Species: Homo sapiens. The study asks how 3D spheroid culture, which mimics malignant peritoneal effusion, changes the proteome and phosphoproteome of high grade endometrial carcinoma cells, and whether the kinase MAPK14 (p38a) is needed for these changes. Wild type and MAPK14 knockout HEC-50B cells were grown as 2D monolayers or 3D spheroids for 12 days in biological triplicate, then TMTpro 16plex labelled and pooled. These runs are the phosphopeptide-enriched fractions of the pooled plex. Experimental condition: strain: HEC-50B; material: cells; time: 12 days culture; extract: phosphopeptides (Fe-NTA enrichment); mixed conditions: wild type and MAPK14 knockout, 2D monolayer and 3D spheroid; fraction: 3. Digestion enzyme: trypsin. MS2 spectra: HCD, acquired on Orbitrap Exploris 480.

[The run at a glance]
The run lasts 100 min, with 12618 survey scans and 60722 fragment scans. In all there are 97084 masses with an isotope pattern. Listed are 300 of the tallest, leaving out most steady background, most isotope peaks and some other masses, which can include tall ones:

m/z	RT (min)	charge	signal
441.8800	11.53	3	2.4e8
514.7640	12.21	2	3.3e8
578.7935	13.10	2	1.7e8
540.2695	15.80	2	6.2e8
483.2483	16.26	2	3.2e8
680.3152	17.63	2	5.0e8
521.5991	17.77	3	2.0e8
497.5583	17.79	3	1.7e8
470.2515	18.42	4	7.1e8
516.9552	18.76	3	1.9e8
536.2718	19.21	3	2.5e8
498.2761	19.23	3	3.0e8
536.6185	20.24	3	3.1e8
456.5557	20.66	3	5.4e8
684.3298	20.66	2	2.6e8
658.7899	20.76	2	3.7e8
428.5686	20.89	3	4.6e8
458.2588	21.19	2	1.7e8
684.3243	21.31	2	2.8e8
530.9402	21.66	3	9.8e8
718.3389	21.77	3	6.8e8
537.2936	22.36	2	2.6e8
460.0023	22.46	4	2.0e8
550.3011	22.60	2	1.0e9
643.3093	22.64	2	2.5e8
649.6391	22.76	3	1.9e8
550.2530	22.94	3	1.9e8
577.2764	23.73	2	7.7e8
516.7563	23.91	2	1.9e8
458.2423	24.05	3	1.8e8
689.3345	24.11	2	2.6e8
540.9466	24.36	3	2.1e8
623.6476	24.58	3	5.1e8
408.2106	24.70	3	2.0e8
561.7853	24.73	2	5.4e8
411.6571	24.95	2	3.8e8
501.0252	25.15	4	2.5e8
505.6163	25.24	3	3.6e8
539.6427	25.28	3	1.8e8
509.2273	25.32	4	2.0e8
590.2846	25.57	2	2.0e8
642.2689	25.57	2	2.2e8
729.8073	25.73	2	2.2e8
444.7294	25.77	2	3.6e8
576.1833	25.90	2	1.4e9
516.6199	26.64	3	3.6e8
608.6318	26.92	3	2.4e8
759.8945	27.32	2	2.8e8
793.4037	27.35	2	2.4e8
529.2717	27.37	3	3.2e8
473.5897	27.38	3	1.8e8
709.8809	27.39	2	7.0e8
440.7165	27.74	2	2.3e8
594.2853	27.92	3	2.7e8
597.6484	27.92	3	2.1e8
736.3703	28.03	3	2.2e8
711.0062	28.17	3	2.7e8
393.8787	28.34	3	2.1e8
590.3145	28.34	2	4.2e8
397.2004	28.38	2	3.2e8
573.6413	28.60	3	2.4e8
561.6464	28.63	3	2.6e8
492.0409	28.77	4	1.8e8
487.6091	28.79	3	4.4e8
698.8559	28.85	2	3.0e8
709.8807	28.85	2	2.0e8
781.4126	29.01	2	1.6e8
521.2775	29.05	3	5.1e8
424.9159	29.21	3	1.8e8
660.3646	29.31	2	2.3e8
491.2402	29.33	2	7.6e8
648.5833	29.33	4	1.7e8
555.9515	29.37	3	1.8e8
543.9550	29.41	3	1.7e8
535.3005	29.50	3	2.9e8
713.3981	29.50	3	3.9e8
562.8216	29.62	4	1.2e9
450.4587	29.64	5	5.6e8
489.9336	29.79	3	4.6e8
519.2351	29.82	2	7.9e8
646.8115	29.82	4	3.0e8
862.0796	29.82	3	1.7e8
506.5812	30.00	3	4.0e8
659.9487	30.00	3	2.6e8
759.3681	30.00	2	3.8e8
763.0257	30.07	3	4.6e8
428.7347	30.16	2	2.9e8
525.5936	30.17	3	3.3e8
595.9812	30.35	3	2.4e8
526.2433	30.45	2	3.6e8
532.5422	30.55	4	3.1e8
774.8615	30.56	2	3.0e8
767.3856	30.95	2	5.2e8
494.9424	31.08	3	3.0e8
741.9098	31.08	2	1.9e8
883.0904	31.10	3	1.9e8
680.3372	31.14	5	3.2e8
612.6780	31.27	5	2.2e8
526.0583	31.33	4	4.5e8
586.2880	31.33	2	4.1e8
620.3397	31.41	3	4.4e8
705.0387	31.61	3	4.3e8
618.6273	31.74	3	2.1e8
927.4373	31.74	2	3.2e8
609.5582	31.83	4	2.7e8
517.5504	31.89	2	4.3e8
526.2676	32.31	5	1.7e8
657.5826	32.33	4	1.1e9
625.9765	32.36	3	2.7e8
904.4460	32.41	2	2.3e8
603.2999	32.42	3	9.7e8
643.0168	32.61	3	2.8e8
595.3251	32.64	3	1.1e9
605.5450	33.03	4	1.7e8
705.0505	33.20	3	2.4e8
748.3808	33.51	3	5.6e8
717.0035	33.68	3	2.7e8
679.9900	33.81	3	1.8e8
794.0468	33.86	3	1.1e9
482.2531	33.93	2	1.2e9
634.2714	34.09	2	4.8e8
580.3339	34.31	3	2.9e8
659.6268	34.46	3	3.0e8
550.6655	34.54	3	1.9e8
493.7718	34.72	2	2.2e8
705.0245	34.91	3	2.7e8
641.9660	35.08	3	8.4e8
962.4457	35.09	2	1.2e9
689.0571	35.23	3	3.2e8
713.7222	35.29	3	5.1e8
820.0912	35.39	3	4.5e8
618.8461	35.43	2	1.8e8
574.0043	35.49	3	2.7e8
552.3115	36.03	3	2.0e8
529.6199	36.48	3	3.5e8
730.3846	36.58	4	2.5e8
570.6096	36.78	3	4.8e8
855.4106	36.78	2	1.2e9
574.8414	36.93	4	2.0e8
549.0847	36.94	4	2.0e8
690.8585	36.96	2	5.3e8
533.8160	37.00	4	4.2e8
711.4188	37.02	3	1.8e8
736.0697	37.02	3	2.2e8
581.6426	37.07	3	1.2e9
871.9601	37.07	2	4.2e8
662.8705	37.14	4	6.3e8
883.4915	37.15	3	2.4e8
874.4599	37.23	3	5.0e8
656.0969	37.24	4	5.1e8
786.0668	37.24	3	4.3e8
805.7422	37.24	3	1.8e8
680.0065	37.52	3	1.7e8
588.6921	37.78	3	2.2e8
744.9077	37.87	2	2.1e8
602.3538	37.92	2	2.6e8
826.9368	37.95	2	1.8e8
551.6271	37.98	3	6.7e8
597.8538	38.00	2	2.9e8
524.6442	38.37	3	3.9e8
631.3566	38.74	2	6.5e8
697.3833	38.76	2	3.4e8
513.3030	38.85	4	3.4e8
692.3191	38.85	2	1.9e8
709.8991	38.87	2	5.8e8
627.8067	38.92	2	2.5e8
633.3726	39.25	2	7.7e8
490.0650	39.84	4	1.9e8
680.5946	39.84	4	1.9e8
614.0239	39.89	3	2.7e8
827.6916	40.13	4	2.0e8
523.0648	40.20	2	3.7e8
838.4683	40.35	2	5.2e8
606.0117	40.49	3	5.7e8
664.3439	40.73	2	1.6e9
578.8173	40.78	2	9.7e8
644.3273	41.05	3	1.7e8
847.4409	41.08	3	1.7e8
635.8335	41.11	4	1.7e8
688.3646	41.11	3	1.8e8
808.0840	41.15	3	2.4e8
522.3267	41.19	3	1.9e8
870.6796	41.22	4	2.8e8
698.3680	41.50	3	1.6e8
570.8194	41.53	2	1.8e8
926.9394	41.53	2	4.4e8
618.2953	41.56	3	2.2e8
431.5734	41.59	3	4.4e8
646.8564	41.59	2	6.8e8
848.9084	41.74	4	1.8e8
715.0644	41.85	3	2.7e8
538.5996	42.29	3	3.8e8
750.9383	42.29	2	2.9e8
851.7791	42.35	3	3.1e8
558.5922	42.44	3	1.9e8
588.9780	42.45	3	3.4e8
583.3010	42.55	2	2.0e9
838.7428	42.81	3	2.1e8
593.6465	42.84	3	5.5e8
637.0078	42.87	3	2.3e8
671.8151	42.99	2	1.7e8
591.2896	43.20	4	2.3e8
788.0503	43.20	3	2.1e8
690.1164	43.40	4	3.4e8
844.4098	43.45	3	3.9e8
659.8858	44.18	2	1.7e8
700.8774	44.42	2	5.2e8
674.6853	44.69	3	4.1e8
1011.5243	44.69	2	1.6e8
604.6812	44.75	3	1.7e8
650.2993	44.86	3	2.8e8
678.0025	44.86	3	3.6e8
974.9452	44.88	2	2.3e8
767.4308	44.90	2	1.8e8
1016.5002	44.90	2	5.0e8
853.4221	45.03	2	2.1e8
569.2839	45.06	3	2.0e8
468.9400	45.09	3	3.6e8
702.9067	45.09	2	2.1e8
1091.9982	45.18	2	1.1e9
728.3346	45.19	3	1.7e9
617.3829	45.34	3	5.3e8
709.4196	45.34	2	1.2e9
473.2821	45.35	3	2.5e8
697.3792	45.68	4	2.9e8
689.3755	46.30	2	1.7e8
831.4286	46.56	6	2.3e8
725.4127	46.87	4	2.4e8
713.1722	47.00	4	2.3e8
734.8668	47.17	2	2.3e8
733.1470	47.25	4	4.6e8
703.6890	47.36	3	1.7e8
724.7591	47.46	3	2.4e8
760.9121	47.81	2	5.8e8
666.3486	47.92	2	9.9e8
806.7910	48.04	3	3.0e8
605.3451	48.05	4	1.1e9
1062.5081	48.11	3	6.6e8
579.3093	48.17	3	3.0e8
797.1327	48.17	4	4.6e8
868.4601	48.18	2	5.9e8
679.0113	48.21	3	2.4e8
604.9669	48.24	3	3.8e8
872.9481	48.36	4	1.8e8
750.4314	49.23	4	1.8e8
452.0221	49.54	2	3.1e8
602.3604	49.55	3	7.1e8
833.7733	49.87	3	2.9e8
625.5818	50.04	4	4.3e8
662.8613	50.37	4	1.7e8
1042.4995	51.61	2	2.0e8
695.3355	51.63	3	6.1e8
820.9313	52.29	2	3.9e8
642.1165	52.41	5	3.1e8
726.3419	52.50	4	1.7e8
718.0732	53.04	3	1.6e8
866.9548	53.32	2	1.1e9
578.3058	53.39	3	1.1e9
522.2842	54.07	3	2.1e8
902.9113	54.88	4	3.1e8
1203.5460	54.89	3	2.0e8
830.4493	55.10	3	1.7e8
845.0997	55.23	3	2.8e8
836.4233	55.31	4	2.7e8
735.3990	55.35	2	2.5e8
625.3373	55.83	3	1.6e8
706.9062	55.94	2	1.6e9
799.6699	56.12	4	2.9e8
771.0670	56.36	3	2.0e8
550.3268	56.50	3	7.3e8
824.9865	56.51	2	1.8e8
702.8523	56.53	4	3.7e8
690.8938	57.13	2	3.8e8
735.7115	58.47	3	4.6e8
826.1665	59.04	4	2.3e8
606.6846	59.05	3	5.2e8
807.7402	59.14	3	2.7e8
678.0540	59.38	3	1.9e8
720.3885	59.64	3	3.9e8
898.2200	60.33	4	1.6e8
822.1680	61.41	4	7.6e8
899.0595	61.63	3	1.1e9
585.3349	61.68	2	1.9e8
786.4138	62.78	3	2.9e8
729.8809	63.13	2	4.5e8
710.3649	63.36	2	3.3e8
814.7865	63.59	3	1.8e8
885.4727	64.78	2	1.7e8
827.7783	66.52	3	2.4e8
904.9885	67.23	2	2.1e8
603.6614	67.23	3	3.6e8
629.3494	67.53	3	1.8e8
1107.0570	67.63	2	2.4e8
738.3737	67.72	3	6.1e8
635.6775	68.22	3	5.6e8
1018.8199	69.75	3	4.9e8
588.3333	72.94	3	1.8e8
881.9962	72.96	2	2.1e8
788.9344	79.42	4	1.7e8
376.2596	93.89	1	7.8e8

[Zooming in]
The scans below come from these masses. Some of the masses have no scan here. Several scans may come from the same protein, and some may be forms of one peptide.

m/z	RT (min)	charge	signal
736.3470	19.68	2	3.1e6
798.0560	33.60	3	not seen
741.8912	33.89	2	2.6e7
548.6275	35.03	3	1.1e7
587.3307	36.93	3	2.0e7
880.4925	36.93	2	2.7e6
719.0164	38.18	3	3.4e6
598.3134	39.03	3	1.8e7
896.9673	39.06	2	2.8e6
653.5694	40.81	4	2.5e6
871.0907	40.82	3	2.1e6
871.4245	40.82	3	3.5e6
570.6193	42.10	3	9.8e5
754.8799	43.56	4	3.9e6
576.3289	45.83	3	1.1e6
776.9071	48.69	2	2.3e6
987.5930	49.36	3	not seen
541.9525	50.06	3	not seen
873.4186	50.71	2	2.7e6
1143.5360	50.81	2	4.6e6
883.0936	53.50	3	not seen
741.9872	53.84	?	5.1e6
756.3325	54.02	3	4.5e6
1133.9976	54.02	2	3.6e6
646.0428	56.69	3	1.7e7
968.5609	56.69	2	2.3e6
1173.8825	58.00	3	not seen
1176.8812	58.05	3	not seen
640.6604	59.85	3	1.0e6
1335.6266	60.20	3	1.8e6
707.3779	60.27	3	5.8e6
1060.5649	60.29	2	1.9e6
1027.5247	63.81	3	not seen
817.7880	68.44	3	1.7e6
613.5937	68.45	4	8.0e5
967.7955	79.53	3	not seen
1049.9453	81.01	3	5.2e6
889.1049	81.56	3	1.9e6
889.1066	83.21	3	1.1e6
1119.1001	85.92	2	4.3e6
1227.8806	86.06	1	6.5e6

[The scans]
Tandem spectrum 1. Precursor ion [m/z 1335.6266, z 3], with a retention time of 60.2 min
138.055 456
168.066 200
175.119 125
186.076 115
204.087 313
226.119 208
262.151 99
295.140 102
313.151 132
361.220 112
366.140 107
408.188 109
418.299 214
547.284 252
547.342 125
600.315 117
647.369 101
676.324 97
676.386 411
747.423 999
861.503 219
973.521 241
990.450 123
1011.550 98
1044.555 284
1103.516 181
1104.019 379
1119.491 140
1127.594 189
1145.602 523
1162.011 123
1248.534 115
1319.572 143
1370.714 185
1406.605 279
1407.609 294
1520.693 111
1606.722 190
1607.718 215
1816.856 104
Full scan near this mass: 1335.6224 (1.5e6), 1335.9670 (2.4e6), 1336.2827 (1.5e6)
Labelled peaks:
y1: 175.12
y2: 262.15
y3: 361.22
y5: 547.28
y6: 676.32
y9: 990.45
y10: 1119.49
y11: 1248.53
y12: 1319.57
y13: 1406.61
y15: 1606.72
y17: 1816.86
b1: 418.30
b2: 547.34
b3: 676.39
b4: 747.42
b6: 973.52
b7: 1044.56
b8: 1145.60
b10: 1370.71
b8-18: 1127.59
internal PQ: 226.12
internal QPS-18: 295.14
internal QPS: 313.15
y13 isotope: 1407.61
y15 isotope: 1607.72
Peptide: (tmtpro)-IEEAPEATPQPSQPGPSS(ph)PISLSAEEENAEGEVSR picked at isotope +1
Confidence: fair, 65%
Alternatives: (tmtpro)-IEEAPEATPQPSQPGPS(ph)SPISLSAEEENAEGEVSR picked at isotope +1, speculative, 15%; (tmtpro)-IEEAPEATPQPS(ph)QPGPSSPISLSAEEENAEGEVSR picked at isotope +1, speculative, 15%
The peaks do not settle the modification site.
From: SWI/SNF-related matrix-associated actin-dependent regulator of chromatin subfamily A containing DEAD/H box 1 (SMARCAD1, Q9H4L7)

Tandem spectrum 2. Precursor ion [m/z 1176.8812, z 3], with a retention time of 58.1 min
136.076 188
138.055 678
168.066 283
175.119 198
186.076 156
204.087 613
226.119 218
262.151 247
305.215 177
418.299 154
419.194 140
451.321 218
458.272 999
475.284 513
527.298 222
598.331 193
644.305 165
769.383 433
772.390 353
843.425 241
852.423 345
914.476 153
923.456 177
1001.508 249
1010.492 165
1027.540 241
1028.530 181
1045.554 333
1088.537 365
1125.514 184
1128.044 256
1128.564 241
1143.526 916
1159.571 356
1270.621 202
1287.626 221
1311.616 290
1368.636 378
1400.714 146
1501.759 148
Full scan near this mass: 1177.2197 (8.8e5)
Labelled peaks:
y1: 175.12
y2: 262.15
y4: 458.27
b4: 769.38
b8: 1143.53
b10: 1311.62
b11: 1368.64
y5-98: 527.30
y6-98: 598.33
y8-98: 772.39
y9-98: 843.43
y10-98: 914.48
y11-98: 1001.51
y12-98: 1088.54
y13-98: 1159.57
y14-98: 1287.63
y15-98: 1400.71
y16-98: 1501.76
b2-98: 475.28
b5-18: 852.42
b6-18: 923.46
b7-18: 1010.49
b8-98: 1045.55
b8-18: 1125.51
internal PAG: 226.12
internal PSYA: 419.19
immonium Y: 136.08
whole tag: 305.22
Peptide: (tmtpro)-TS(ph)PVTASDPAGPSYAAATLQASSAASSAS(ph)PVSR picked at isotope +1
Confidence: good, 90%
Alternatives: (tmtpro)-T(ph)SPVTASDPAGPSYAAATLQASSAASSAS(ph)PVSR picked at isotope +1, speculative, 10%
The peaks do not settle the modification site.
From: DNA repair protein XRCC1 (XRCC1, P18887)

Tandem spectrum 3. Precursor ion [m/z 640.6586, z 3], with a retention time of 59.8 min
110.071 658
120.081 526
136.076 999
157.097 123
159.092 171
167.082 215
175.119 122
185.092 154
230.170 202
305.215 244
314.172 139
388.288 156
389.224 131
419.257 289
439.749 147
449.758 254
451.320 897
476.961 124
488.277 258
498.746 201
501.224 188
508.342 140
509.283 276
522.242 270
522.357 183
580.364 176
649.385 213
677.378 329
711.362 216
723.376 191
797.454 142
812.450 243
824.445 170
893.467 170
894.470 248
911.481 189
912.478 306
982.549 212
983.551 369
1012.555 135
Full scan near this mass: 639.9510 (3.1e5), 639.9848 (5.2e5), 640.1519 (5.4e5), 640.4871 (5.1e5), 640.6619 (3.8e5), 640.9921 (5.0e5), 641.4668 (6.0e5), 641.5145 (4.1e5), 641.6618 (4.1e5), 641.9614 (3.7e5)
Labelled peaks:
y1: 451.32
y2: 580.36
b4: 501.22
b6: 711.36
b7: 824.45
b8: 911.48
y3-98: 649.39
y4-98: 812.45
b8-18: 893.47
immonium Y: 136.08
whole tag: 305.22
Peptide: (ac)-AC(cam)ARPLISVYS(ph)EK(tmtpro)
Confidence: firm, 99%
From: Large ribosomal subunit protein uL4 (RPL4, P36578)

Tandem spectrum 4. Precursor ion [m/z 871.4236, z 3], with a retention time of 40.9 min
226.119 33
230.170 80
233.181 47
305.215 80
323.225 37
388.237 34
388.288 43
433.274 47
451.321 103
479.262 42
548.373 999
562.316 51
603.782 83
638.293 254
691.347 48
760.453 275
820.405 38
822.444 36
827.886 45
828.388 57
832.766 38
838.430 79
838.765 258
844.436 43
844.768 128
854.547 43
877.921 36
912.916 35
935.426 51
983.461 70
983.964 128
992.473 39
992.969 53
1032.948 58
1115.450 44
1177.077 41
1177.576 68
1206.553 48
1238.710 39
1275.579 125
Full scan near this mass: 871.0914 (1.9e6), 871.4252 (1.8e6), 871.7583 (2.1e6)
Labelled peaks:
y1: 451.32
y2: 548.37
y4: 760.45
y9: 1238.71
b1: 433.27
b2: 562.32
b4: 820.41
b5: 935.43
b7: 1206.55
b7^2: 603.78
b8-98: 1275.58
b8-98^2: 638.29
b12-98^2: 827.89
b15-98^2: 983.46
prec-98^3: 838.43
internal PQ: 226.12
internal PGPQV: 479.26
whole tag: 305.22
b12-98^2 isotope: 828.39
prec-98^3 isotope: 838.77
b15-98^2 isotope: 983.96
Peptide: (tmtpro)-QEEEDRDS(ph)PGPQVPDPK(tmtpro) picked at isotope +1
Confidence: firm, 99%
From: Pleckstrin homology-like domain family B member 3 (PHLDB3, Q6NSJ2)

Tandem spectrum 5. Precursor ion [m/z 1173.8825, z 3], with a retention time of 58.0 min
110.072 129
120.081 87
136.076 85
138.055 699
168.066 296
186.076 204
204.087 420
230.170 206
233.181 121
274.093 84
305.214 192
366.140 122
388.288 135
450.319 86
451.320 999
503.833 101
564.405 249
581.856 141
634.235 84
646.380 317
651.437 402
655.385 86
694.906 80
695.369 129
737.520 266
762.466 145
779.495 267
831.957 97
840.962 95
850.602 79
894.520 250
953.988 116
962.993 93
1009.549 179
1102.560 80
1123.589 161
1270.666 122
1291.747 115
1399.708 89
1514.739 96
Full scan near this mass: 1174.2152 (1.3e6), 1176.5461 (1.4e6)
Labelled peaks:
y1: 451.32
y2: 564.41
y3: 651.44
y4: 779.50
y5: 894.52
y6: 1009.55
y7: 1123.59
y8: 1270.67
y9: 1399.71
y10: 1514.74
b1: 737.52
b2: 850.60
y4-17: 762.47
b4-98^2: 503.83
b7-98^2: 695.37
internal PYEED: 634.24
immonium F: 120.08
immonium Y: 136.08
whole tag: 305.21
Peptide: (tmtpro)-K(tmtpro)LSS(ph)SS(ph)EPYEEDEFNDDQSIK(tmtpro)
Confidence: speculative, 25%
Alternatives: (tmtpro)-K(tmtpro)LS(ph)SSS(ph)EPYEEDEFNDDQSIK(tmtpro), speculative, 25%; (tmtpro)-K(tmtpro)LSS(ph)S(ph)SEPYEEDEFNDDQSIK(tmtpro), speculative, 15%; (tmtpro)-K(tmtpro)LS(ph)SS(ph)SEPYEEDEFNDDQSIK(tmtpro), speculative, 10%
The peaks do not settle the modification site.
From: SWI/SNF-related matrix-associated actin-dependent regulator of chromatin subfamily A containing DEAD/H box 1 (SMARCAD1, Q9H4L7), if the peptide is right

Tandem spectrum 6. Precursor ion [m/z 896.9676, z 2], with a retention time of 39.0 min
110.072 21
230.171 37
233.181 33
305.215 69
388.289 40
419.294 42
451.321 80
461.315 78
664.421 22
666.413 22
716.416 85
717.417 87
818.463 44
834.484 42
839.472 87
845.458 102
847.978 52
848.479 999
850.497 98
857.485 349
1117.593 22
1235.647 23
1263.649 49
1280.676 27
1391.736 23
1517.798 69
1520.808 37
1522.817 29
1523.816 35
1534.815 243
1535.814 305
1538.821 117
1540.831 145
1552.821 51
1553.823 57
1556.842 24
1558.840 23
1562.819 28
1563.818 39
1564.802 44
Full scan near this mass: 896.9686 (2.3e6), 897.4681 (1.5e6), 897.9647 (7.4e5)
Labelled peaks:
y1: 451.32
y3: 666.41
y5: 850.50
b1: 461.32
b3-98: 716.42
b4-98: 845.46
prec-98^2: 847.98
whole tag: 305.22
Peptide: (tmtpro)-RWS(ph)EPSSQK(tmtpro)
Confidence: good, 90%
From: Phosphatidate phosphatase LPIN3 (LPIN3, Q9BQK8)

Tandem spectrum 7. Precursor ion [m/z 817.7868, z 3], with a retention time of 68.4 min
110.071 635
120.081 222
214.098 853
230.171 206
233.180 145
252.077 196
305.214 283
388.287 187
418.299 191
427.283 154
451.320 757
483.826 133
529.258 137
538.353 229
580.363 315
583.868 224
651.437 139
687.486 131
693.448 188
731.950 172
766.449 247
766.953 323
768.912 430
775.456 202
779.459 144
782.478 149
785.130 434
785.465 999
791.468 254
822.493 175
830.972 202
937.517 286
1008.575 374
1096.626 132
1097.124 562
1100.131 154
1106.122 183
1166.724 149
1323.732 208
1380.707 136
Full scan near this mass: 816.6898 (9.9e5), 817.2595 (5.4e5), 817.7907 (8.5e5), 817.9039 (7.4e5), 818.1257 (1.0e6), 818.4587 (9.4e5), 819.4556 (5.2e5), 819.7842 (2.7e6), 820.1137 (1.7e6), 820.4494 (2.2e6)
Labelled peaks:
y1: 451.32
y2: 580.36
y3: 693.45
y4: 822.49
y5: 937.52
b1: 418.30
b3: 687.49
b5-98^2: 427.28
b6-98^2: 483.83
b8-98: 1166.72
b8-98^2: 583.87
b11-98^2: 766.45
b12-98^2: 830.97
prec-98^3: 785.13
immonium H: 110.07
whole tag: 305.21
b11-98^2 isotope: 766.95
prec-98^3 isotope: 785.47
Peptide: (tmtpro)-LLRPS(ph)LAELHDELEK(tmtpro)
Confidence: firm, 99%
From: Solute carrier family 12 member 2 (SLC12A2, P55011)

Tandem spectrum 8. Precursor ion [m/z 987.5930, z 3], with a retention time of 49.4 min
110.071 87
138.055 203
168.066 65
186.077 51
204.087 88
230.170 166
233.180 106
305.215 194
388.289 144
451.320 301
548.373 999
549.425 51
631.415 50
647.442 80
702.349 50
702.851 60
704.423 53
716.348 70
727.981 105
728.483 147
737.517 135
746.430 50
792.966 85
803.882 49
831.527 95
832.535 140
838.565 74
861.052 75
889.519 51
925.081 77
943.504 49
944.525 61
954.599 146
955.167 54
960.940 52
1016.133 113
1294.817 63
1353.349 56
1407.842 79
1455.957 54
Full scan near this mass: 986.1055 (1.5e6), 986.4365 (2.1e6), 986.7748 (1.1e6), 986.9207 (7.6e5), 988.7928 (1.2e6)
Labelled peaks:
y1: 451.32
y2: 548.37
y3: 647.44
y5: 831.53
b1: 737.52
b2: 838.57
b5^2: 727.98
whole tag: 305.22
b5^2 isotope: 728.48
y5 isotope: 832.54
Peptide: (tmtpro)-K(tmtpro)TPSK(tmtpro)PPAQLS(ph)PSVPK(tmtpro) picked at isotope +2
Confidence: fair, 80%
Alternatives: (tmtpro)-K(tmtpro)TPSK(tmtpro)PPAQ(deam)LS(ph)PSVPK(tmtpro) picked at isotope +1, speculative, 5%
The extra dalton could be deamidation or an isotope peak.
From: DNA repair protein XRCC1 (XRCC1, P18887)

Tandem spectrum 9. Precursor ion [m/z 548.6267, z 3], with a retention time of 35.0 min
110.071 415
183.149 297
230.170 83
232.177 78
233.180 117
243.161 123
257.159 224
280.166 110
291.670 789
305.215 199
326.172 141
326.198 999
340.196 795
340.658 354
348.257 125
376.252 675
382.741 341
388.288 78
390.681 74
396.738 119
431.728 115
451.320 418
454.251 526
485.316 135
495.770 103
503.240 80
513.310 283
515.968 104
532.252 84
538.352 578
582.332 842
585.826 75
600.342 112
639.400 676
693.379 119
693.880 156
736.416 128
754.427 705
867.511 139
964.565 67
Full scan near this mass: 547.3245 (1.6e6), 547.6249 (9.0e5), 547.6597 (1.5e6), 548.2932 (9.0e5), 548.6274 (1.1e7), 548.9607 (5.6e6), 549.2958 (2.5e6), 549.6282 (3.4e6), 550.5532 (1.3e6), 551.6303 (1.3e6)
Labelled peaks:
y1: 451.32
y2: 538.35
y3: 639.40
y4: 754.43
y5: 867.51
y6: 964.57
b1: 376.25
b2: 513.31
b2^2: 257.16
b3^2: 340.66
b6^2: 503.24
y4-18: 736.42
y8-98^2: 585.83
b3-98: 582.33
b3-98^2: 291.67
b4-98^2: 340.20
b5-98^2: 396.74
b6-98^2: 454.25
a1: 348.26
a2: 485.32
prec-98^3: 515.97
internal PLD: 326.17
immonium H: 110.07
whole tag: 305.22
Peptide: (tmtpro)-AHS(ph)PLDTSK(tmtpro)
Confidence: firm, 99%
From: Solute carrier organic anion transporter family member 4A1 (SLCO4A1, Q96BD0)

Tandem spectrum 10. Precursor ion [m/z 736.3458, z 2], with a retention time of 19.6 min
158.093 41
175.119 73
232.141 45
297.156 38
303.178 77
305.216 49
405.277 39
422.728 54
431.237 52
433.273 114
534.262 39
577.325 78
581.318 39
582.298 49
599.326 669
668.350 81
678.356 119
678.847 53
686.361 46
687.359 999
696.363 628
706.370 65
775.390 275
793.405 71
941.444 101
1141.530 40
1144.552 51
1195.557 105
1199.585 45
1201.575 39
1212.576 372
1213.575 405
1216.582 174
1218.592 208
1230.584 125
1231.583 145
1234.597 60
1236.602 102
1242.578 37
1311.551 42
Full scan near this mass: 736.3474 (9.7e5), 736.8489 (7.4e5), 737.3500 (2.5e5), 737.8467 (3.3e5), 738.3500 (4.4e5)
Labelled peaks:
y1: 175.12
y2: 232.14
y3: 303.18
y4: 431.24
y6: 599.33
b1: 433.27
b3: 577.33
b4: 706.37
y1-17: 158.09
y6-17: 582.30
y7-98: 668.35
y10-98: 941.44
b5-98: 775.39
a1: 405.28
prec-98^2: 687.36
internal PAQ: 297.16
whole tag: 305.22
Peptide: (tmtpro)-QGSES(ph)PAQAGR
Confidence: firm, 99%
From: Envoplakin (EVPL, Q92817)

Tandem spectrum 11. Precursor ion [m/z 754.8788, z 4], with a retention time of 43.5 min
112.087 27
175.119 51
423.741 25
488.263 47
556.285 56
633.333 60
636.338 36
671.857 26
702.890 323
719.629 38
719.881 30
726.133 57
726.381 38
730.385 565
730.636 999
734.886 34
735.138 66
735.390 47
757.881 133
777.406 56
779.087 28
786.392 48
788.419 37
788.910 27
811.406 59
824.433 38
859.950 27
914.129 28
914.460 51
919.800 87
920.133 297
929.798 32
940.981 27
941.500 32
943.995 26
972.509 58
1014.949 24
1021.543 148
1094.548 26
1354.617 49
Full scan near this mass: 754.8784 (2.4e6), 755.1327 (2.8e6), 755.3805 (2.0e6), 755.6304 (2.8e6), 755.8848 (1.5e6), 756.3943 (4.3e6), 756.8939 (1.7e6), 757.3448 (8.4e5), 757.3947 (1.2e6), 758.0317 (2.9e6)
Labelled peaks:
y1: 175.12
b6^2: 423.74
b7^2: 488.26
b11^2: 636.34
b12^2: 671.86
b14^2: 757.88
b15^2: 786.39
b18^3: 633.33
b23^3: 788.42
y5-98: 556.29
y8-98: 811.41
y10-98: 1021.54
y14-98^2: 702.89
y16-98^2: 788.91
y17-98^2: 824.43
y18-98^2: 859.95
y20-98^2: 944.00
y21-98^2: 972.51
y23-98^2: 1094.55
b18-17^2: 940.98
prec-98^4: 730.39
immonium R-17: 112.09
prec-98^4 isotope: 730.64
Peptide: (tmtpro)-GGGVRDEGPAAAGDGLGRPLGPTPSQS(ph)R
Confidence: speculative, 35%
Alternatives: (tmtpro)-GGGVRDEGPAAAGDGLGRPLGPTPS(ph)QSR, speculative, 35%; (tmtpro)-GGGVRDEGPAAAGDGLGRPLGPT(ph)PSQSR, speculative, 15%
The peaks do not settle the modification site.
From: Solute carrier family 12 member 2 (SLC12A2, P55011)

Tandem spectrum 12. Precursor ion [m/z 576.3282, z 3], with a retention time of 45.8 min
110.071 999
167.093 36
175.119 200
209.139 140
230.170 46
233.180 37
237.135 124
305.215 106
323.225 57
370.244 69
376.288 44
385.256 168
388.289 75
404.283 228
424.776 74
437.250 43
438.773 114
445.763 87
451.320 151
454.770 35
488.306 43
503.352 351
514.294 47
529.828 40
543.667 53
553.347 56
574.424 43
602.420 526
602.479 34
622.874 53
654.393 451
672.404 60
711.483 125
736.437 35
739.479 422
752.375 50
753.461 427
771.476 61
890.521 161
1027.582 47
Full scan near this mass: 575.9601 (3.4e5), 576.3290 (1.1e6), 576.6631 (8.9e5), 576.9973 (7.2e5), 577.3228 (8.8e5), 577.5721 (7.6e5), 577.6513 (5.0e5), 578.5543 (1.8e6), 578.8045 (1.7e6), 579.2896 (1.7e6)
Labelled peaks:
y1: 175.12
y3: 385.26
y6: 752.38
b1: 404.28
b2: 503.35
b3: 602.42
b4: 739.48
b4^2: 370.24
b5^2: 438.77
b6^2: 488.31
y5-98: 553.35
y6-98: 654.39
y7-98: 753.46
y8-98: 890.52
y8-98^2: 445.76
y9-98: 1027.58
y9-98^2: 514.29
b7-18^2: 529.83
b9-98^2: 622.87
a1: 376.29
a3: 574.42
a4: 711.48
prec-98^3: 543.67
internal VH-28: 209.14
internal VH: 237.14
internal HVTV: 437.25
immonium H: 110.07
whole tag: 305.22
Peptide: (tmtpro)-VVVHHVTVS(ph)PLR
Confidence: good, 85%
Alternatives: (tmtpro)-VVVHHVT(ph)VSPLR, speculative, 10%
The peaks do not settle the modification site.
From: Zinc finger protein 40 (HIVEP1, P15822)

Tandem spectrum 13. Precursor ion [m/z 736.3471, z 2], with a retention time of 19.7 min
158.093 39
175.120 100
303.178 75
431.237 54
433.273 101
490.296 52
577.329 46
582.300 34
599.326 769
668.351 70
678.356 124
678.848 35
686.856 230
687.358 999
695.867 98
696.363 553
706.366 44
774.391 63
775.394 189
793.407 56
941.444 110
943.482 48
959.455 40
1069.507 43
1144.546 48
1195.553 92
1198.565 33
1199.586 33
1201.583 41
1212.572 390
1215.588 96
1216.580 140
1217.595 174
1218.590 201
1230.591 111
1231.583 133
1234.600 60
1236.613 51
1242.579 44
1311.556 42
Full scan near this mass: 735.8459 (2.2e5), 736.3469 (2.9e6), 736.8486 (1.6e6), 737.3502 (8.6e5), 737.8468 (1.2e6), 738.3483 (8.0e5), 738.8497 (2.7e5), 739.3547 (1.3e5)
The same precursor as scan 10 and at about the same time. Recurring here: that scan's b1, b3, b4, y1, y3, y4 and y6.
Labelled peaks:
y1: 175.12
y3: 303.18
y4: 431.24
y6: 599.33
b1: 433.27
b2: 490.30
b3: 577.33
b4: 706.37
y1-17: 158.09
y6-17: 582.30
y7-98: 668.35
y10-98: 941.44
b5-98: 775.39
b7-98: 943.48
prec-98^2: 687.36
Peptide: (tmtpro)-QGSES(ph)PAQAGR
Confidence: firm, 99%
From: Envoplakin (EVPL, Q92817)

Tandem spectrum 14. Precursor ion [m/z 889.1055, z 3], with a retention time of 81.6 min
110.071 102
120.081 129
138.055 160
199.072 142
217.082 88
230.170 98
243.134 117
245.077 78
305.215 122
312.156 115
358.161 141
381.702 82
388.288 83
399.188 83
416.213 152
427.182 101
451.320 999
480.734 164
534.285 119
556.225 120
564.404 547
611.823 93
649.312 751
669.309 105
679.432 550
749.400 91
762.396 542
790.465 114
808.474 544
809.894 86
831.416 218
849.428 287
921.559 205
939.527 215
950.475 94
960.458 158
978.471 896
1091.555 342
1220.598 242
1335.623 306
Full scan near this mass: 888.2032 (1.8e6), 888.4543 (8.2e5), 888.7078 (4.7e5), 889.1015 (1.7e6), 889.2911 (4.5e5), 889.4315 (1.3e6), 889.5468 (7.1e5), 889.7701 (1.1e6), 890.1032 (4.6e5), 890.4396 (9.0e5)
Labelled peaks:
y1: 451.32
y2: 564.40
y3: 679.43
y4: 808.47
y5: 921.56
b2: 534.29
b3: 649.31
b4: 762.40
b5: 849.43
b6: 978.47
b7: 1091.56
b8: 1220.60
b9: 1335.62
y4-18: 790.47
b5-18: 831.42
b6-18: 960.46
a6: 950.48
internal SE-18: 199.07
internal SE: 217.08
internal EL: 243.13
internal ED: 245.08
internal LED: 358.16
whole tag: 305.22
Peptide: (tmtpro)-NDDISELEDLS(ph)ELEDLK(tmtpro)
Confidence: firm, 99%
From: SWI/SNF-related matrix-associated actin-dependent regulator of chromatin subfamily A containing DEAD/H box 1 (SMARCAD1, Q9H4L7)

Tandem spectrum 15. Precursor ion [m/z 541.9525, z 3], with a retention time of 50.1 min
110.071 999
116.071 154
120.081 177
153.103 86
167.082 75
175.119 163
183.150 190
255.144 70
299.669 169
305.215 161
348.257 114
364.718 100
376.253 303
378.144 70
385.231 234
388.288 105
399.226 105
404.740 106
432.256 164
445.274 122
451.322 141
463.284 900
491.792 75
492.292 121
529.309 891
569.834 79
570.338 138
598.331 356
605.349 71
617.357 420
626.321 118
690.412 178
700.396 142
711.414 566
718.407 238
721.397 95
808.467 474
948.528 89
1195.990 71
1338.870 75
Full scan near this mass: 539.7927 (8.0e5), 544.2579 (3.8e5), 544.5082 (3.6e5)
Labelled peaks:
y1: 175.12
y4: 432.26
y5: 529.31
b1: 376.25
b2: 463.28
b4: 617.36
b5: 718.41
y6-98: 598.33
y6-98^2: 299.67
y7-98: 711.41
y8-98: 808.47
y8-98^2: 404.74
b2-18: 445.27
b5-18: 700.40
a1: 348.26
a5: 690.41
internal PLS(ph): 378.14
whole tag: 305.22
Peptide: (tmtpro)-ASPGTPLS(ph)PGSLR
Confidence: firm, 99%
From: Solute carrier organic anion transporter family member 4A1 (SLCO4A1, Q96BD0)

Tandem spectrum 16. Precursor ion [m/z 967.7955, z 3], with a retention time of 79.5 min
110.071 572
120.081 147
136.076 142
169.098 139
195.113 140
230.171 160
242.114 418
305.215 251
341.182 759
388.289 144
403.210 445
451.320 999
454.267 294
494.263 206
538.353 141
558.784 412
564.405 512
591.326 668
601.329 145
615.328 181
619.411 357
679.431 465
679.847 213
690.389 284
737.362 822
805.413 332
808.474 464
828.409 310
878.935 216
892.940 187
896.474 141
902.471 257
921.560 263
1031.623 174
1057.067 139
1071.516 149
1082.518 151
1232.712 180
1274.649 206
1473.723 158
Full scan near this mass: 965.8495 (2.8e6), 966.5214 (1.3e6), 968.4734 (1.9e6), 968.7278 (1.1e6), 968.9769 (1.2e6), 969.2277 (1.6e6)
Compared with scan 14, the neutral mass is about 236.07 Da heavier. Shared peaks include scan 14's y1, y2, y3, y4 and y5.
Labelled peaks:
y1: 451.32
y2: 564.41
y3: 679.43
y4: 808.47
y5: 921.56
b3: 690.39
b4: 805.41
b4^2: 403.21
y8-98: 1232.71
b6-98^2: 494.26
b7-98^2: 558.78
b8-98^2: 615.33
b9-98^2: 679.85
b10-98: 1473.72
b10-98^2: 737.36
whole tag: 305.22
Peptide: (tmtpro)-RNDDIS(ph)ELEDLS(ph)ELEDLK(tmtpro)
Confidence: firm, 99%
From: SWI/SNF-related matrix-associated actin-dependent regulator of chromatin subfamily A containing DEAD/H box 1 (SMARCAD1, Q9H4L7)

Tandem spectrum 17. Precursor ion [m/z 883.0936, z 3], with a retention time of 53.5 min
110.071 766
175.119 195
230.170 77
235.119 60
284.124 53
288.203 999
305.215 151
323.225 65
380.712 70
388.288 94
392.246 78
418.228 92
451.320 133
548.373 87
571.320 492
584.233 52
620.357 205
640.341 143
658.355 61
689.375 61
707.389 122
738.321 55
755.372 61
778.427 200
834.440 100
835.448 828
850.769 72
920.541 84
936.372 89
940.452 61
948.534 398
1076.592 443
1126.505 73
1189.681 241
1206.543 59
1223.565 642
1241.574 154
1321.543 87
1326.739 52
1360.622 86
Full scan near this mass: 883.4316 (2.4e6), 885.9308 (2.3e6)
Labelled peaks: none made
Peptide: no reliable match

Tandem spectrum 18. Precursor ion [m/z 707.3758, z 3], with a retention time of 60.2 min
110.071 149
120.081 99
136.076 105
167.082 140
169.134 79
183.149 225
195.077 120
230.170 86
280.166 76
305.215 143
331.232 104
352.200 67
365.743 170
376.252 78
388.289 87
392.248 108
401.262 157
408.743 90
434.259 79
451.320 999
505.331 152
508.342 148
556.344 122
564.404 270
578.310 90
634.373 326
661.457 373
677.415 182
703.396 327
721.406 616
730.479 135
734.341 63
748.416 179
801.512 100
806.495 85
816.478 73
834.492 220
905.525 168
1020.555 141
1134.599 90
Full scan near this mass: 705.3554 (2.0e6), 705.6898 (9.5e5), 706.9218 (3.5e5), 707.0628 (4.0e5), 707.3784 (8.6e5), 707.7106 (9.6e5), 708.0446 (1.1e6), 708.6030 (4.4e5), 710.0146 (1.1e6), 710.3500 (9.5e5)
Labelled peaks:
y1: 451.32
y2: 564.40
y3: 661.46
y3^2: 331.23
b1: 392.25
b2: 505.33
b3: 634.37
b4: 721.41
b5: 834.49
b6: 905.53
b7: 1020.56
b9: 1134.60
y4-98: 730.48
y4-98^2: 365.74
y5-98: 801.51
y5-98^2: 401.26
b4-18: 703.40
b5-18: 816.48
a5: 806.50
whole tag: 305.22
Peptide: (tmtpro)-SLESLADGGSAS(ph)PIK(tmtpro)
Confidence: firm, 99%
From: Fanconi anemia group E protein (FANCE, Q9HB96)

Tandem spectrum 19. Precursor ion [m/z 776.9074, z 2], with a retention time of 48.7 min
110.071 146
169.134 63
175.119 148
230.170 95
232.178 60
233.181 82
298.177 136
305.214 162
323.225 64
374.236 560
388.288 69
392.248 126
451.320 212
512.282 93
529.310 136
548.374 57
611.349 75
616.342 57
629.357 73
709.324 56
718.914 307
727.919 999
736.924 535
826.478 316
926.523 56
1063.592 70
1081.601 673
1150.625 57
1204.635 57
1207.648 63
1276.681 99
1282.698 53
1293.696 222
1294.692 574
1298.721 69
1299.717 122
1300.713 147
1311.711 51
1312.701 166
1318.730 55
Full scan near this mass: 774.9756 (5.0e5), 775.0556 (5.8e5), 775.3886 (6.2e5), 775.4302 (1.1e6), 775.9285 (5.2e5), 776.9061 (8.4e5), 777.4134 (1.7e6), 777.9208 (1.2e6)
Labelled peaks:
y1: 175.12
y5: 529.31
y6: 616.34
y8: 826.48
y11: 1081.60
y5-17: 512.28
y11-18: 1063.59
b4-98: 629.36
b4-18: 709.32
b7-98: 926.52
prec-98^2: 727.92
internal PLS: 298.18
whole tag: 305.21
Peptide: (tmtpro)-S(ph)PGTPLSPGSLR
Confidence: good, 90%
From: Solute carrier organic anion transporter family member 4A1 (SLCO4A1, Q96BD0)

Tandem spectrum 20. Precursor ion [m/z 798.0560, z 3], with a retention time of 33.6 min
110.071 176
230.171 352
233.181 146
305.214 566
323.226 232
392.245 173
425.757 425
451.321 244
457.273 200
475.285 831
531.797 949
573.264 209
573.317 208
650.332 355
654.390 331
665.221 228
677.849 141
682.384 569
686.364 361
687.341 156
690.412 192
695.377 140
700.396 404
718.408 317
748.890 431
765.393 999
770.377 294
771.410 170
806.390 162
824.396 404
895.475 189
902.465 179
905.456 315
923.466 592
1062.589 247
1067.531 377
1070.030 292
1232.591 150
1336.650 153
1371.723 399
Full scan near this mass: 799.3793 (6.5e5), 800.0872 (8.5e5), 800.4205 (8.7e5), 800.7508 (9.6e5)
Labelled peaks:
y1: 451.32
y4^2: 425.76
y6: 1062.59
y6^2: 531.80
b3: 650.33
b5: 824.40
b6: 923.47
y7-98^2: 573.32
y9-98: 1371.72
y9-98^2: 686.36
b5-18: 806.39
b6-18: 905.46
b9-98: 1232.59
a6: 895.48
prec-98^3: 765.39
whole tag: 305.21
Peptide: (tmtpro)-TEDSSVPET(ph)PDNERK(tmtpro)
Confidence: firm, 99%
From: SWI/SNF-related matrix-associated actin-dependent regulator of chromatin subfamily A containing DEAD/H box 1 (SMARCAD1, Q9H4L7)

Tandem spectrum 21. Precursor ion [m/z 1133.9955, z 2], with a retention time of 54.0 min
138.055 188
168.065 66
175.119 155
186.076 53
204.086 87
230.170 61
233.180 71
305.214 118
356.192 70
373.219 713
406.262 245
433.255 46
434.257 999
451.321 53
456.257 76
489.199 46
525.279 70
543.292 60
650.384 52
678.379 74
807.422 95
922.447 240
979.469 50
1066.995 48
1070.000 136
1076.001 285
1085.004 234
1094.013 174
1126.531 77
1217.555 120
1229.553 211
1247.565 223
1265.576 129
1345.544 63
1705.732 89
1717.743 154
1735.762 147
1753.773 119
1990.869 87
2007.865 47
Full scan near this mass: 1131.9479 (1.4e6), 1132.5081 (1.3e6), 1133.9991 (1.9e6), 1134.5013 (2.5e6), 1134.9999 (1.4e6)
Labelled peaks:
y1: 175.12
y3: 373.22
y12: 1345.54
b1: 434.26
b3: 678.38
b4: 807.42
b5: 922.45
b6: 979.47
b7: 1126.53
y3-17: 356.19
y4-98: 456.26
y5-98: 543.29
y12-98: 1247.57
y16-98: 1735.76
a1: 406.26
a3: 650.38
prec-98^2: 1085.00
internal PFED: 489.20
whole tag: 305.21
Peptide: (tmtpro)-EPFEDGFANGEEST(ph)PTR
Confidence: good, 95%
From: Solute carrier family 12 member 2 (SLC12A2, P55011)

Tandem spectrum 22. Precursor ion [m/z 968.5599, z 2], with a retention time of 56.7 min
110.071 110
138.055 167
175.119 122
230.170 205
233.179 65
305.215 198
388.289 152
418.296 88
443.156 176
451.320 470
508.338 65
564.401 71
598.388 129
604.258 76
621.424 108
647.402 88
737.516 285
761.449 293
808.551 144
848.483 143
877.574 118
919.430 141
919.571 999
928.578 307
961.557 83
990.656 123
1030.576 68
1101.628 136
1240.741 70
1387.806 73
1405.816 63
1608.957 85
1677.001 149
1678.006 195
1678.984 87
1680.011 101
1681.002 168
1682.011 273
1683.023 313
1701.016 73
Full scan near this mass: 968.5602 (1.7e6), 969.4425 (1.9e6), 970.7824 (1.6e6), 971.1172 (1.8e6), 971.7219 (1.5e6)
Labelled peaks:
y1: 451.32
y2: 598.39
y3: 761.45
y4: 848.48
b1: 737.52
b2: 808.55
y7-98: 1101.63
b3-98: 877.57
b4-98: 990.66
b6-98: 1240.74
prec-98^2: 919.57
whole tag: 305.22
Peptide: (tmtpro)-K(tmtpro)AS(ph)ISYFK(tmtpro)
Confidence: firm, 99%
From: SWI/SNF-related matrix-associated actin-dependent regulator of chromatin subfamily A containing DEAD/H box 1 (SMARCAD1, Q9H4L7)

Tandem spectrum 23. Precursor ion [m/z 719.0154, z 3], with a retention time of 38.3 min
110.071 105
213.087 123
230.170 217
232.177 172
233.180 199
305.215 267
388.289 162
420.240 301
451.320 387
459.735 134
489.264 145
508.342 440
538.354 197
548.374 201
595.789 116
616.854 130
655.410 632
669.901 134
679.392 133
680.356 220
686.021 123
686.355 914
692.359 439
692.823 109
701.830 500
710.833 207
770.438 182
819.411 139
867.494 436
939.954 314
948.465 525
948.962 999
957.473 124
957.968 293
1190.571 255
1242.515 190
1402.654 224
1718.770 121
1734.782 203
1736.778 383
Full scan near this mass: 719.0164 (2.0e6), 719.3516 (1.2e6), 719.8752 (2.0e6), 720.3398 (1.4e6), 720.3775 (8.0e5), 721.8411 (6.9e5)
Labelled peaks:
y1: 451.32
y2: 508.34
y3: 655.41
y4: 770.44
y5: 867.49
b1: 420.24
y13-17: 1718.77
y13-98^2: 819.41
b2-98: 489.26
b6-98^2: 459.74
b9-98: 1190.57
b9-98^2: 595.79
b11-98: 1402.65
b11-98^2: 701.83
prec-98^3: 686.36
internal PD: 213.09
whole tag: 305.22
Peptide: (tmtpro)-DS(ph)SRGEASNPDFGK(tmtpro)
Confidence: fair, 70%
Alternatives: (tmtpro)-DSS(ph)RGEASNPDFGK(tmtpro), speculative, 30%
The peaks do not settle the modification site.
From: Solute carrier organic anion transporter family member 4A1 (SLCO4A1, Q96BD0)

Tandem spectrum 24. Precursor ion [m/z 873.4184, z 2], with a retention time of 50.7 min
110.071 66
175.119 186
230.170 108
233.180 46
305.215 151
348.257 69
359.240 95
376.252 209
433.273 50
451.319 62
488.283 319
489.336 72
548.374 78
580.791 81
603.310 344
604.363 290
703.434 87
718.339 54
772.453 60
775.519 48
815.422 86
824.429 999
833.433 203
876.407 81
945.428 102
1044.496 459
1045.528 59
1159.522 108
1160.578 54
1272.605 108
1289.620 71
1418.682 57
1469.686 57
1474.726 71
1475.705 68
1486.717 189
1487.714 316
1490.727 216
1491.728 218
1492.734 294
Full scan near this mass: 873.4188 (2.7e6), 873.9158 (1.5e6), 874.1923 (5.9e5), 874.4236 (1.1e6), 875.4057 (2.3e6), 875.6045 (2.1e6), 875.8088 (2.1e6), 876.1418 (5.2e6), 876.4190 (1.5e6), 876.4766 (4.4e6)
Labelled peaks:
y1: 175.12
y3: 359.24
y4: 488.28
y5: 603.31
y6: 718.34
y8: 876.41
b1: 376.25
b2: 489.34
b3: 604.36
b4: 703.43
y9-98: 945.43
y10-98: 1044.50
y11-98: 1159.52
y12-98: 1272.61
b5-98: 772.45
b9-98: 1160.58
b10-98: 1289.62
a1: 348.26
prec-98^2: 824.43
whole tag: 305.22
Peptide: (tmtpro)-ALDVS(ph)ASDDEIAR
Confidence: firm, 98%
From: Acylamino-acid-releasing enzyme (APEH, P13798)

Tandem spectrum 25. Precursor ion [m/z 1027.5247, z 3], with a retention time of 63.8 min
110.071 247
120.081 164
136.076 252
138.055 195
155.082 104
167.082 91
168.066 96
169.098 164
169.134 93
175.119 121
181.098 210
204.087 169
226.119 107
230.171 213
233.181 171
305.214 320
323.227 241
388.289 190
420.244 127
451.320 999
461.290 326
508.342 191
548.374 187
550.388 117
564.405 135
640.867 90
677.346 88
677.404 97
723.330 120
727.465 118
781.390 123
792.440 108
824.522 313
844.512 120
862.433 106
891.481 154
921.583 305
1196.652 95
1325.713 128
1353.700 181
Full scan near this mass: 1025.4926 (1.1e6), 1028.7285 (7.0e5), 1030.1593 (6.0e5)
Labelled peaks:
y1: 451.32
y2: 564.41
y3: 727.47
y4: 824.52
y5: 921.58
y5^2: 461.29
b5: 891.48
b9: 1353.70
b9^2: 677.35
b13^2: 862.43
b11-18^2: 781.39
immonium Y: 136.08
whole tag: 305.21
Peptide: (tmtpro)-RSDLDLGYEPEGSASPT(ph)PPYLK(tmtpro)
Confidence: tentative, 50%
Alternatives: (tmtpro)-RSDLDLGYEPEGSAS(ph)PTPPYLK(tmtpro), tentative, 40%
The peaks do not settle the modification site.
From: Axin-1 (AXIN1, O15169)

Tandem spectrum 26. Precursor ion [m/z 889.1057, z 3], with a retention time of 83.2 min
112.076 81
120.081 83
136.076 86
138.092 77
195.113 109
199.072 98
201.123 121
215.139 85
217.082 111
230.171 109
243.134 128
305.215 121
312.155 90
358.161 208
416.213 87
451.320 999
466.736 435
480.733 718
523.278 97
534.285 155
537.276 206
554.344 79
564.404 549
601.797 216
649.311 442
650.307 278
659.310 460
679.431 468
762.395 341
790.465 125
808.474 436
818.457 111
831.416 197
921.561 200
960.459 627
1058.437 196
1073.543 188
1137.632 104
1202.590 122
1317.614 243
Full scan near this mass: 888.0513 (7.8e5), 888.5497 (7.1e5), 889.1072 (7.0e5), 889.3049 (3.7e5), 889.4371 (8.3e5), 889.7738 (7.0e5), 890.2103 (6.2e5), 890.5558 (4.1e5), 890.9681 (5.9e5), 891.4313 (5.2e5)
Same precursor as scan 14, but 2 min later. A modification may sit on another residue here, which would move the fragments between the two sites. Shared peaks include scan 14's b2, b3, b4, y1, y2, y3, y4 and y5.
Labelled peaks:
y1: 451.32
y2: 564.40
y3: 679.43
y4: 808.47
y5: 921.56
y7: 1137.63
b2: 534.29
b3: 649.31
b4: 762.40
b6: 1058.44
y4-18: 790.47
b5-98: 831.42
b6-98: 960.46
b7-98: 1073.54
b8-98: 1202.59
b9-98: 1317.61
internal SE-18: 199.07
internal LS: 201.12
internal EL-28: 215.14
internal SE: 217.08
internal EL: 243.13
internal LED: 358.16
whole tag: 305.22
Peptide: (tmtpro)-NDDIS(ph)ELEDLSELEDLK(tmtpro)
Confidence: firm, 99%
From: SWI/SNF-related matrix-associated actin-dependent regulator of chromatin subfamily A containing DEAD/H box 1 (SMARCAD1, Q9H4L7)

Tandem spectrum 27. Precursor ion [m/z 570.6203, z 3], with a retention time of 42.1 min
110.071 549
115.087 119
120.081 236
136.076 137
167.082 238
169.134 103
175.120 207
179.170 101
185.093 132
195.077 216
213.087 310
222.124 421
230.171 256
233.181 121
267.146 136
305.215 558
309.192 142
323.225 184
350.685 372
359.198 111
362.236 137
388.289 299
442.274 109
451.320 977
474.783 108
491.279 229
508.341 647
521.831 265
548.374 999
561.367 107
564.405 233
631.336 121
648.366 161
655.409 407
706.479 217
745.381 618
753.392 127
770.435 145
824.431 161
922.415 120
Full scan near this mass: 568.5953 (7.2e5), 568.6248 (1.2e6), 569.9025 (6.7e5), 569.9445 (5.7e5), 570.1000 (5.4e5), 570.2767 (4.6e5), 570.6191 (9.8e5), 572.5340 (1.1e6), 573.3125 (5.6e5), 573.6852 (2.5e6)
Labelled peaks:
y1: 451.32
y2: 508.34
y3: 655.41
y4: 770.44
b1: 362.24
b2: 491.28
b4-98: 631.34
b5-98: 745.38
immonium F: 120.08
whole tag: 305.22
Peptide: (tmtpro)-GEAS(ph)NPDFGK(tmtpro)
Confidence: firm, 99%
From: Solute carrier organic anion transporter family member 4A1 (SLCO4A1, Q96BD0)

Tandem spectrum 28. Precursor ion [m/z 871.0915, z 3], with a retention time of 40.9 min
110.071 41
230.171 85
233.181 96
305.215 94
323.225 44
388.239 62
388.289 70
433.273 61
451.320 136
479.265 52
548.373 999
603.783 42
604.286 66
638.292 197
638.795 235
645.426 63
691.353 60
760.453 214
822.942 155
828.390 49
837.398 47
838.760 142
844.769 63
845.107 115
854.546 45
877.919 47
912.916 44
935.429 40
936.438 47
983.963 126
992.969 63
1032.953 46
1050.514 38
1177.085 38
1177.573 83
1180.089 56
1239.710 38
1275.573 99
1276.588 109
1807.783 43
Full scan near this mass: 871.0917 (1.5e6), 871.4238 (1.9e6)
Labelled peaks:
y1: 451.32
y2: 548.37
y4: 760.45
b1: 433.27
b3: 691.35
b5: 935.43
b7^2: 603.78
b8-98: 1275.57
b8-98^2: 638.29
internal PGPQV: 479.27
whole tag: 305.22
b8-98^2 isotope: 638.80
b5 isotope: 936.44
Peptide: (tmtpro)-QEEEDRDS(ph)PGPQVPDPK(tmtpro)
Confidence: firm, 99%
From: Pleckstrin homology-like domain family B member 3 (PHLDB3, Q6NSJ2)

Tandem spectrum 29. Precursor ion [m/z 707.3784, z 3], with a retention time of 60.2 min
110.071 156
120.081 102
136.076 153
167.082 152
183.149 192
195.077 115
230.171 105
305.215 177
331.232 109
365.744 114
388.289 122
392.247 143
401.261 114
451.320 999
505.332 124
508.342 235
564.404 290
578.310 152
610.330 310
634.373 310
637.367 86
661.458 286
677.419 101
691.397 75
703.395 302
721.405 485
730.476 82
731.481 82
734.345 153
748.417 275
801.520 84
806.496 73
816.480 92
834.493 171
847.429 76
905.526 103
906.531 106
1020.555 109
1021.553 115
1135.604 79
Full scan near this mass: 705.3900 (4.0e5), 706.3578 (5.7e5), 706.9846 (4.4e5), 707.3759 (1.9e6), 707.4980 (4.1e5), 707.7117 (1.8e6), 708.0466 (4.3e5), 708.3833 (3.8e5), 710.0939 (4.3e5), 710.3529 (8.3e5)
Same precursor as scan 18 and at about the same time. The peaks in common include that scan's b4, b5, b6, b7, y1, y2, y3 and y3^2.
Labelled peaks:
y1: 451.32
y2: 564.40
y3: 661.46
y3^2: 331.23
b1: 392.25
b2: 505.33
b3: 634.37
b4: 721.41
b5: 834.49
b6: 905.53
b7: 1020.56
y4-98: 730.48
y4-98^2: 365.74
y5-98: 801.52
y5-98^2: 401.26
b4-18: 703.40
b5-18: 816.48
a5: 806.50
whole tag: 305.22
b6 isotope: 906.53
b7 isotope: 1021.55
Peptide: (tmtpro)-SLESLADGGSAS(ph)PIK(tmtpro)
Confidence: firm, 99%
From: Fanconi anemia group E protein (FANCE, Q9HB96)

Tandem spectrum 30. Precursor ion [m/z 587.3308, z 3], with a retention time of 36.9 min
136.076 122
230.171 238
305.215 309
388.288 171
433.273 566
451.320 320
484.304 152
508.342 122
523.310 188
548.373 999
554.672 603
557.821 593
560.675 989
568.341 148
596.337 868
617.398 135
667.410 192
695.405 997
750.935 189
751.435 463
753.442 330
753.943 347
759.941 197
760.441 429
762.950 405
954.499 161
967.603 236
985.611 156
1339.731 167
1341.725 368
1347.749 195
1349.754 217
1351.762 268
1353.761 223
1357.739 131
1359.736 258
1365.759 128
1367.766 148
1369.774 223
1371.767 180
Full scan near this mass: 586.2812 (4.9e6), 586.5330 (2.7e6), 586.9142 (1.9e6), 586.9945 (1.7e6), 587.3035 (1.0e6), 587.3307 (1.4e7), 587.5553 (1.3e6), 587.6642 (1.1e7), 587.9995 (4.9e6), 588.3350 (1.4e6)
Labelled peaks:
y1: 451.32
y2: 548.37
b1: 433.27
b2: 596.34
b3: 695.41
b6^2: 523.31
y3-98: 617.40
y6-98: 967.60
y6-98^2: 484.30
b7-98^2: 557.82
a2: 568.34
a3: 667.41
prec-98^3: 554.67
immonium Y: 136.08
whole tag: 305.22
Peptide: (tmtpro)-QYVPPRS(ph)PK(tmtpro)
Confidence: firm, 99%
From: La-related protein 4 (LARP4, Q71RC2)

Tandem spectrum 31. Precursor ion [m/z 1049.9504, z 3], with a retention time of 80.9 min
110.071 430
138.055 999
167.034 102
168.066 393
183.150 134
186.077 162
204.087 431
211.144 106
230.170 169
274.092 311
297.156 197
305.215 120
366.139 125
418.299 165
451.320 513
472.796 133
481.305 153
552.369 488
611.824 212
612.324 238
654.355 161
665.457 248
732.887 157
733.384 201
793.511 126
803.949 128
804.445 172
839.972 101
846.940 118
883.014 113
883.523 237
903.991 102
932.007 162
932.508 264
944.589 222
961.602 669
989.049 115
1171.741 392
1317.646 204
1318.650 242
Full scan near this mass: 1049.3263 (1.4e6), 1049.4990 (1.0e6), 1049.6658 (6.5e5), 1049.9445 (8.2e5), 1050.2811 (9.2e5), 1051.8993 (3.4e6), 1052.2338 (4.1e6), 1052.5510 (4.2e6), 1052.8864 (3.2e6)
Labelled peaks:
y1: 451.32
y2: 552.37
y3: 665.46
y4: 793.51
y6: 961.60
y6^2: 481.31
y8: 1171.74
b1: 418.30
b12^2: 803.95
b15^2: 932.01
b6-98: 944.59
b6-98^2: 472.80
b9-18^2: 654.36
b15-98^2: 883.01
internal PAQ: 297.16
whole tag: 305.22
b12^2 isotope: 804.45
b15-98^2 isotope: 883.52
b15^2 isotope: 932.51
Peptide: (tmtpro)-LSLTRS(ph)PVSPLAAQGIPLPAQLTK(tmtpro) picked at isotope +1
Confidence: fair, 70%
Alternatives: (tmtpro)-LS(ph)LTRSPVSPLAAQGIPLPAQLTK(tmtpro) picked at isotope +1, speculative, 10%; (tmtpro)-LSLT(ph)RSPVSPLAAQGIPLPAQLTK(tmtpro) picked at isotope +1, speculative, 5%
The peaks do not settle the modification site.
From: BTB/POZ domain-containing protein KCTD15 (KCTD15, Q96SI1)

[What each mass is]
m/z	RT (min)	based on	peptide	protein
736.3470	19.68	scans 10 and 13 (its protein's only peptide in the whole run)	(tmtpro)-QGSES(ph)PAQAGR	EVPL (rests on one peptide)
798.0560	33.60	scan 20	(tmtpro)-TEDSSVPET(ph)PDNERK(tmtpro)	SMARCAD1
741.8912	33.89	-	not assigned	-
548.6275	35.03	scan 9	(tmtpro)-AHS(ph)PLDTSK(tmtpro)	SLCO4A1
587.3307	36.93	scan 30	(tmtpro)-QYVPPRS(ph)PK(tmtpro)	LARP4
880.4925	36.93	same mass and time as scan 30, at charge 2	(tmtpro)-QYVPPRS(ph)PK(tmtpro)	LARP4
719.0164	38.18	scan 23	(tmtpro)-DS(ph)SRGEASNPDFGK(tmtpro) (site uncertain)	SLCO4A1
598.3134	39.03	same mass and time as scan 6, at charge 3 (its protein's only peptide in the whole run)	(tmtpro)-RWS(ph)EPSSQK(tmtpro)	LPIN3 (rests on one peptide)
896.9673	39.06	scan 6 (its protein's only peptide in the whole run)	(tmtpro)-RWS(ph)EPSSQK(tmtpro)	LPIN3 (rests on one peptide)
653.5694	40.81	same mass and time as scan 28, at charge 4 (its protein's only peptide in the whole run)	(tmtpro)-QEEEDRDS(ph)PGPQVPDPK(tmtpro)	PHLDB3 (rests on one peptide)
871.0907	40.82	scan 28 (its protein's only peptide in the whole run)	(tmtpro)-QEEEDRDS(ph)PGPQVPDPK(tmtpro)	PHLDB3 (rests on one peptide)
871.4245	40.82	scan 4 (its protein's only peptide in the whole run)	(tmtpro)-QEEEDRDS(ph)PGPQVPDPK(tmtpro) picked at isotope +1	PHLDB3 (rests on one peptide)
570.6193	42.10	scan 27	(tmtpro)-GEAS(ph)NPDFGK(tmtpro)	SLCO4A1
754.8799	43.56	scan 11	(tmtpro)-GGGVRDEGPAAAGDGLGRPLGPTPSQS(ph)R (site uncertain)	SLC12A2
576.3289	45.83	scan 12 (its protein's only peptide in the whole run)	(tmtpro)-VVVHHVTVS(ph)PLR (site uncertain)	HIVEP1 (rests on one peptide)
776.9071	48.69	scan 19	(tmtpro)-S(ph)PGTPLSPGSLR	SLCO4A1
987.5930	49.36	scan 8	(tmtpro)-K(tmtpro)TPSK(tmtpro)PPAQLS(ph)PSVPK(tmtpro) picked at isotope +2 (uncertain)	XRCC1
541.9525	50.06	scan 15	(tmtpro)-ASPGTPLS(ph)PGSLR	SLCO4A1
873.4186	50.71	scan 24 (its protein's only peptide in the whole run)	(tmtpro)-ALDVS(ph)ASDDEIAR	APEH (rests on one peptide)
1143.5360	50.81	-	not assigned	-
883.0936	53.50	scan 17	not assigned	-
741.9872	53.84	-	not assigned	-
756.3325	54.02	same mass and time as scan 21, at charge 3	(tmtpro)-EPFEDGFANGEEST(ph)PTR	SLC12A2
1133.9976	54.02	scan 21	(tmtpro)-EPFEDGFANGEEST(ph)PTR	SLC12A2
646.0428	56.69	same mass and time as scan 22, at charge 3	(tmtpro)-K(tmtpro)AS(ph)ISYFK(tmtpro)	SMARCAD1
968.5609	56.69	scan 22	(tmtpro)-K(tmtpro)AS(ph)ISYFK(tmtpro)	SMARCAD1
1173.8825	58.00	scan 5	(tmtpro)-K(tmtpro)LSS(ph)SS(ph)EPYEEDEFNDDQSIK(tmtpro) (only a guess)	SMARCAD1, if the peptide is right
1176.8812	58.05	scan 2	(tmtpro)-TS(ph)PVTASDPAGPSYAAATLQASSAASSAS(ph)PVSR picked at isotope +1 (site uncertain)	XRCC1
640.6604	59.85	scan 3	(ac)-AC(cam)ARPLISVYS(ph)EK(tmtpro)	RPL4
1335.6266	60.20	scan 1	(tmtpro)-IEEAPEATPQPSQPGPSS(ph)PISLSAEEENAEGEVSR picked at isotope +1 (site uncertain)	SMARCAD1
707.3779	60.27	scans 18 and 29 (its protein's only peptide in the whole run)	(tmtpro)-SLESLADGGSAS(ph)PIK(tmtpro)	FANCE (rests on one peptide)
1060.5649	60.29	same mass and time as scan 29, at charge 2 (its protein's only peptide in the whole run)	(tmtpro)-SLESLADGGSAS(ph)PIK(tmtpro)	FANCE (rests on one peptide)
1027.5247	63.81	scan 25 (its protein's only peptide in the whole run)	(tmtpro)-RSDLDLGYEPEGSASPT(ph)PPYLK(tmtpro) (site uncertain)	AXIN1 (rests on one peptide)
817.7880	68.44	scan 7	(tmtpro)-LLRPS(ph)LAELHDELEK(tmtpro)	SLC12A2
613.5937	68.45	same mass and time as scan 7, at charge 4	(tmtpro)-LLRPS(ph)LAELHDELEK(tmtpro)	SLC12A2
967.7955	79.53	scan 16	(tmtpro)-RNDDIS(ph)ELEDLS(ph)ELEDLK(tmtpro)	SMARCAD1
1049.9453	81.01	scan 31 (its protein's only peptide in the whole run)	(tmtpro)-LSLTRS(ph)PVSPLAAQGIPLPAQLTK(tmtpro) picked at isotope +1 (site uncertain)	KCTD15 (rests on one peptide)
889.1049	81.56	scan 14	(tmtpro)-NDDISELEDLS(ph)ELEDLK(tmtpro)	SMARCAD1
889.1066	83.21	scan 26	(tmtpro)-NDDIS(ph)ELEDLSELEDLK(tmtpro)	SMARCAD1
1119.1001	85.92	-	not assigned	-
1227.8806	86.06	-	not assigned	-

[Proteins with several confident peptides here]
- Scans 1, 14, 16, 20, 22 and 26: 5 peptides of SWI/SNF-related matrix-associated actin-dependent regulator of chromatin subfamily A containing DEAD/H box 1 (SMARCAD1, Q9H4L7). These scans cover residues 17-51, 63-84 and 141-158 of its 1026 residues. Scan 5 may belong here too.
- Scans 2 and 8: 2 peptides of DNA repair protein XRCC1 (XRCC1, P18887). These scans cover residues 198-230 and 256-271 of its 633 residues.
- Scans 7, 11 and 21: 3 peptides of Solute carrier family 12 member 2 (SLC12A2, P55011). These scans cover residues 53-80 and 238-269 of its 1212 residues.
- Scans 9, 15, 19, 23 and 27: 5 peptides of Solute carrier organic anion transporter family member 4A1 (SLCO4A1, Q96BD0). These scans cover residues 33-45, 48-56 and 354-367 of its 722 residues.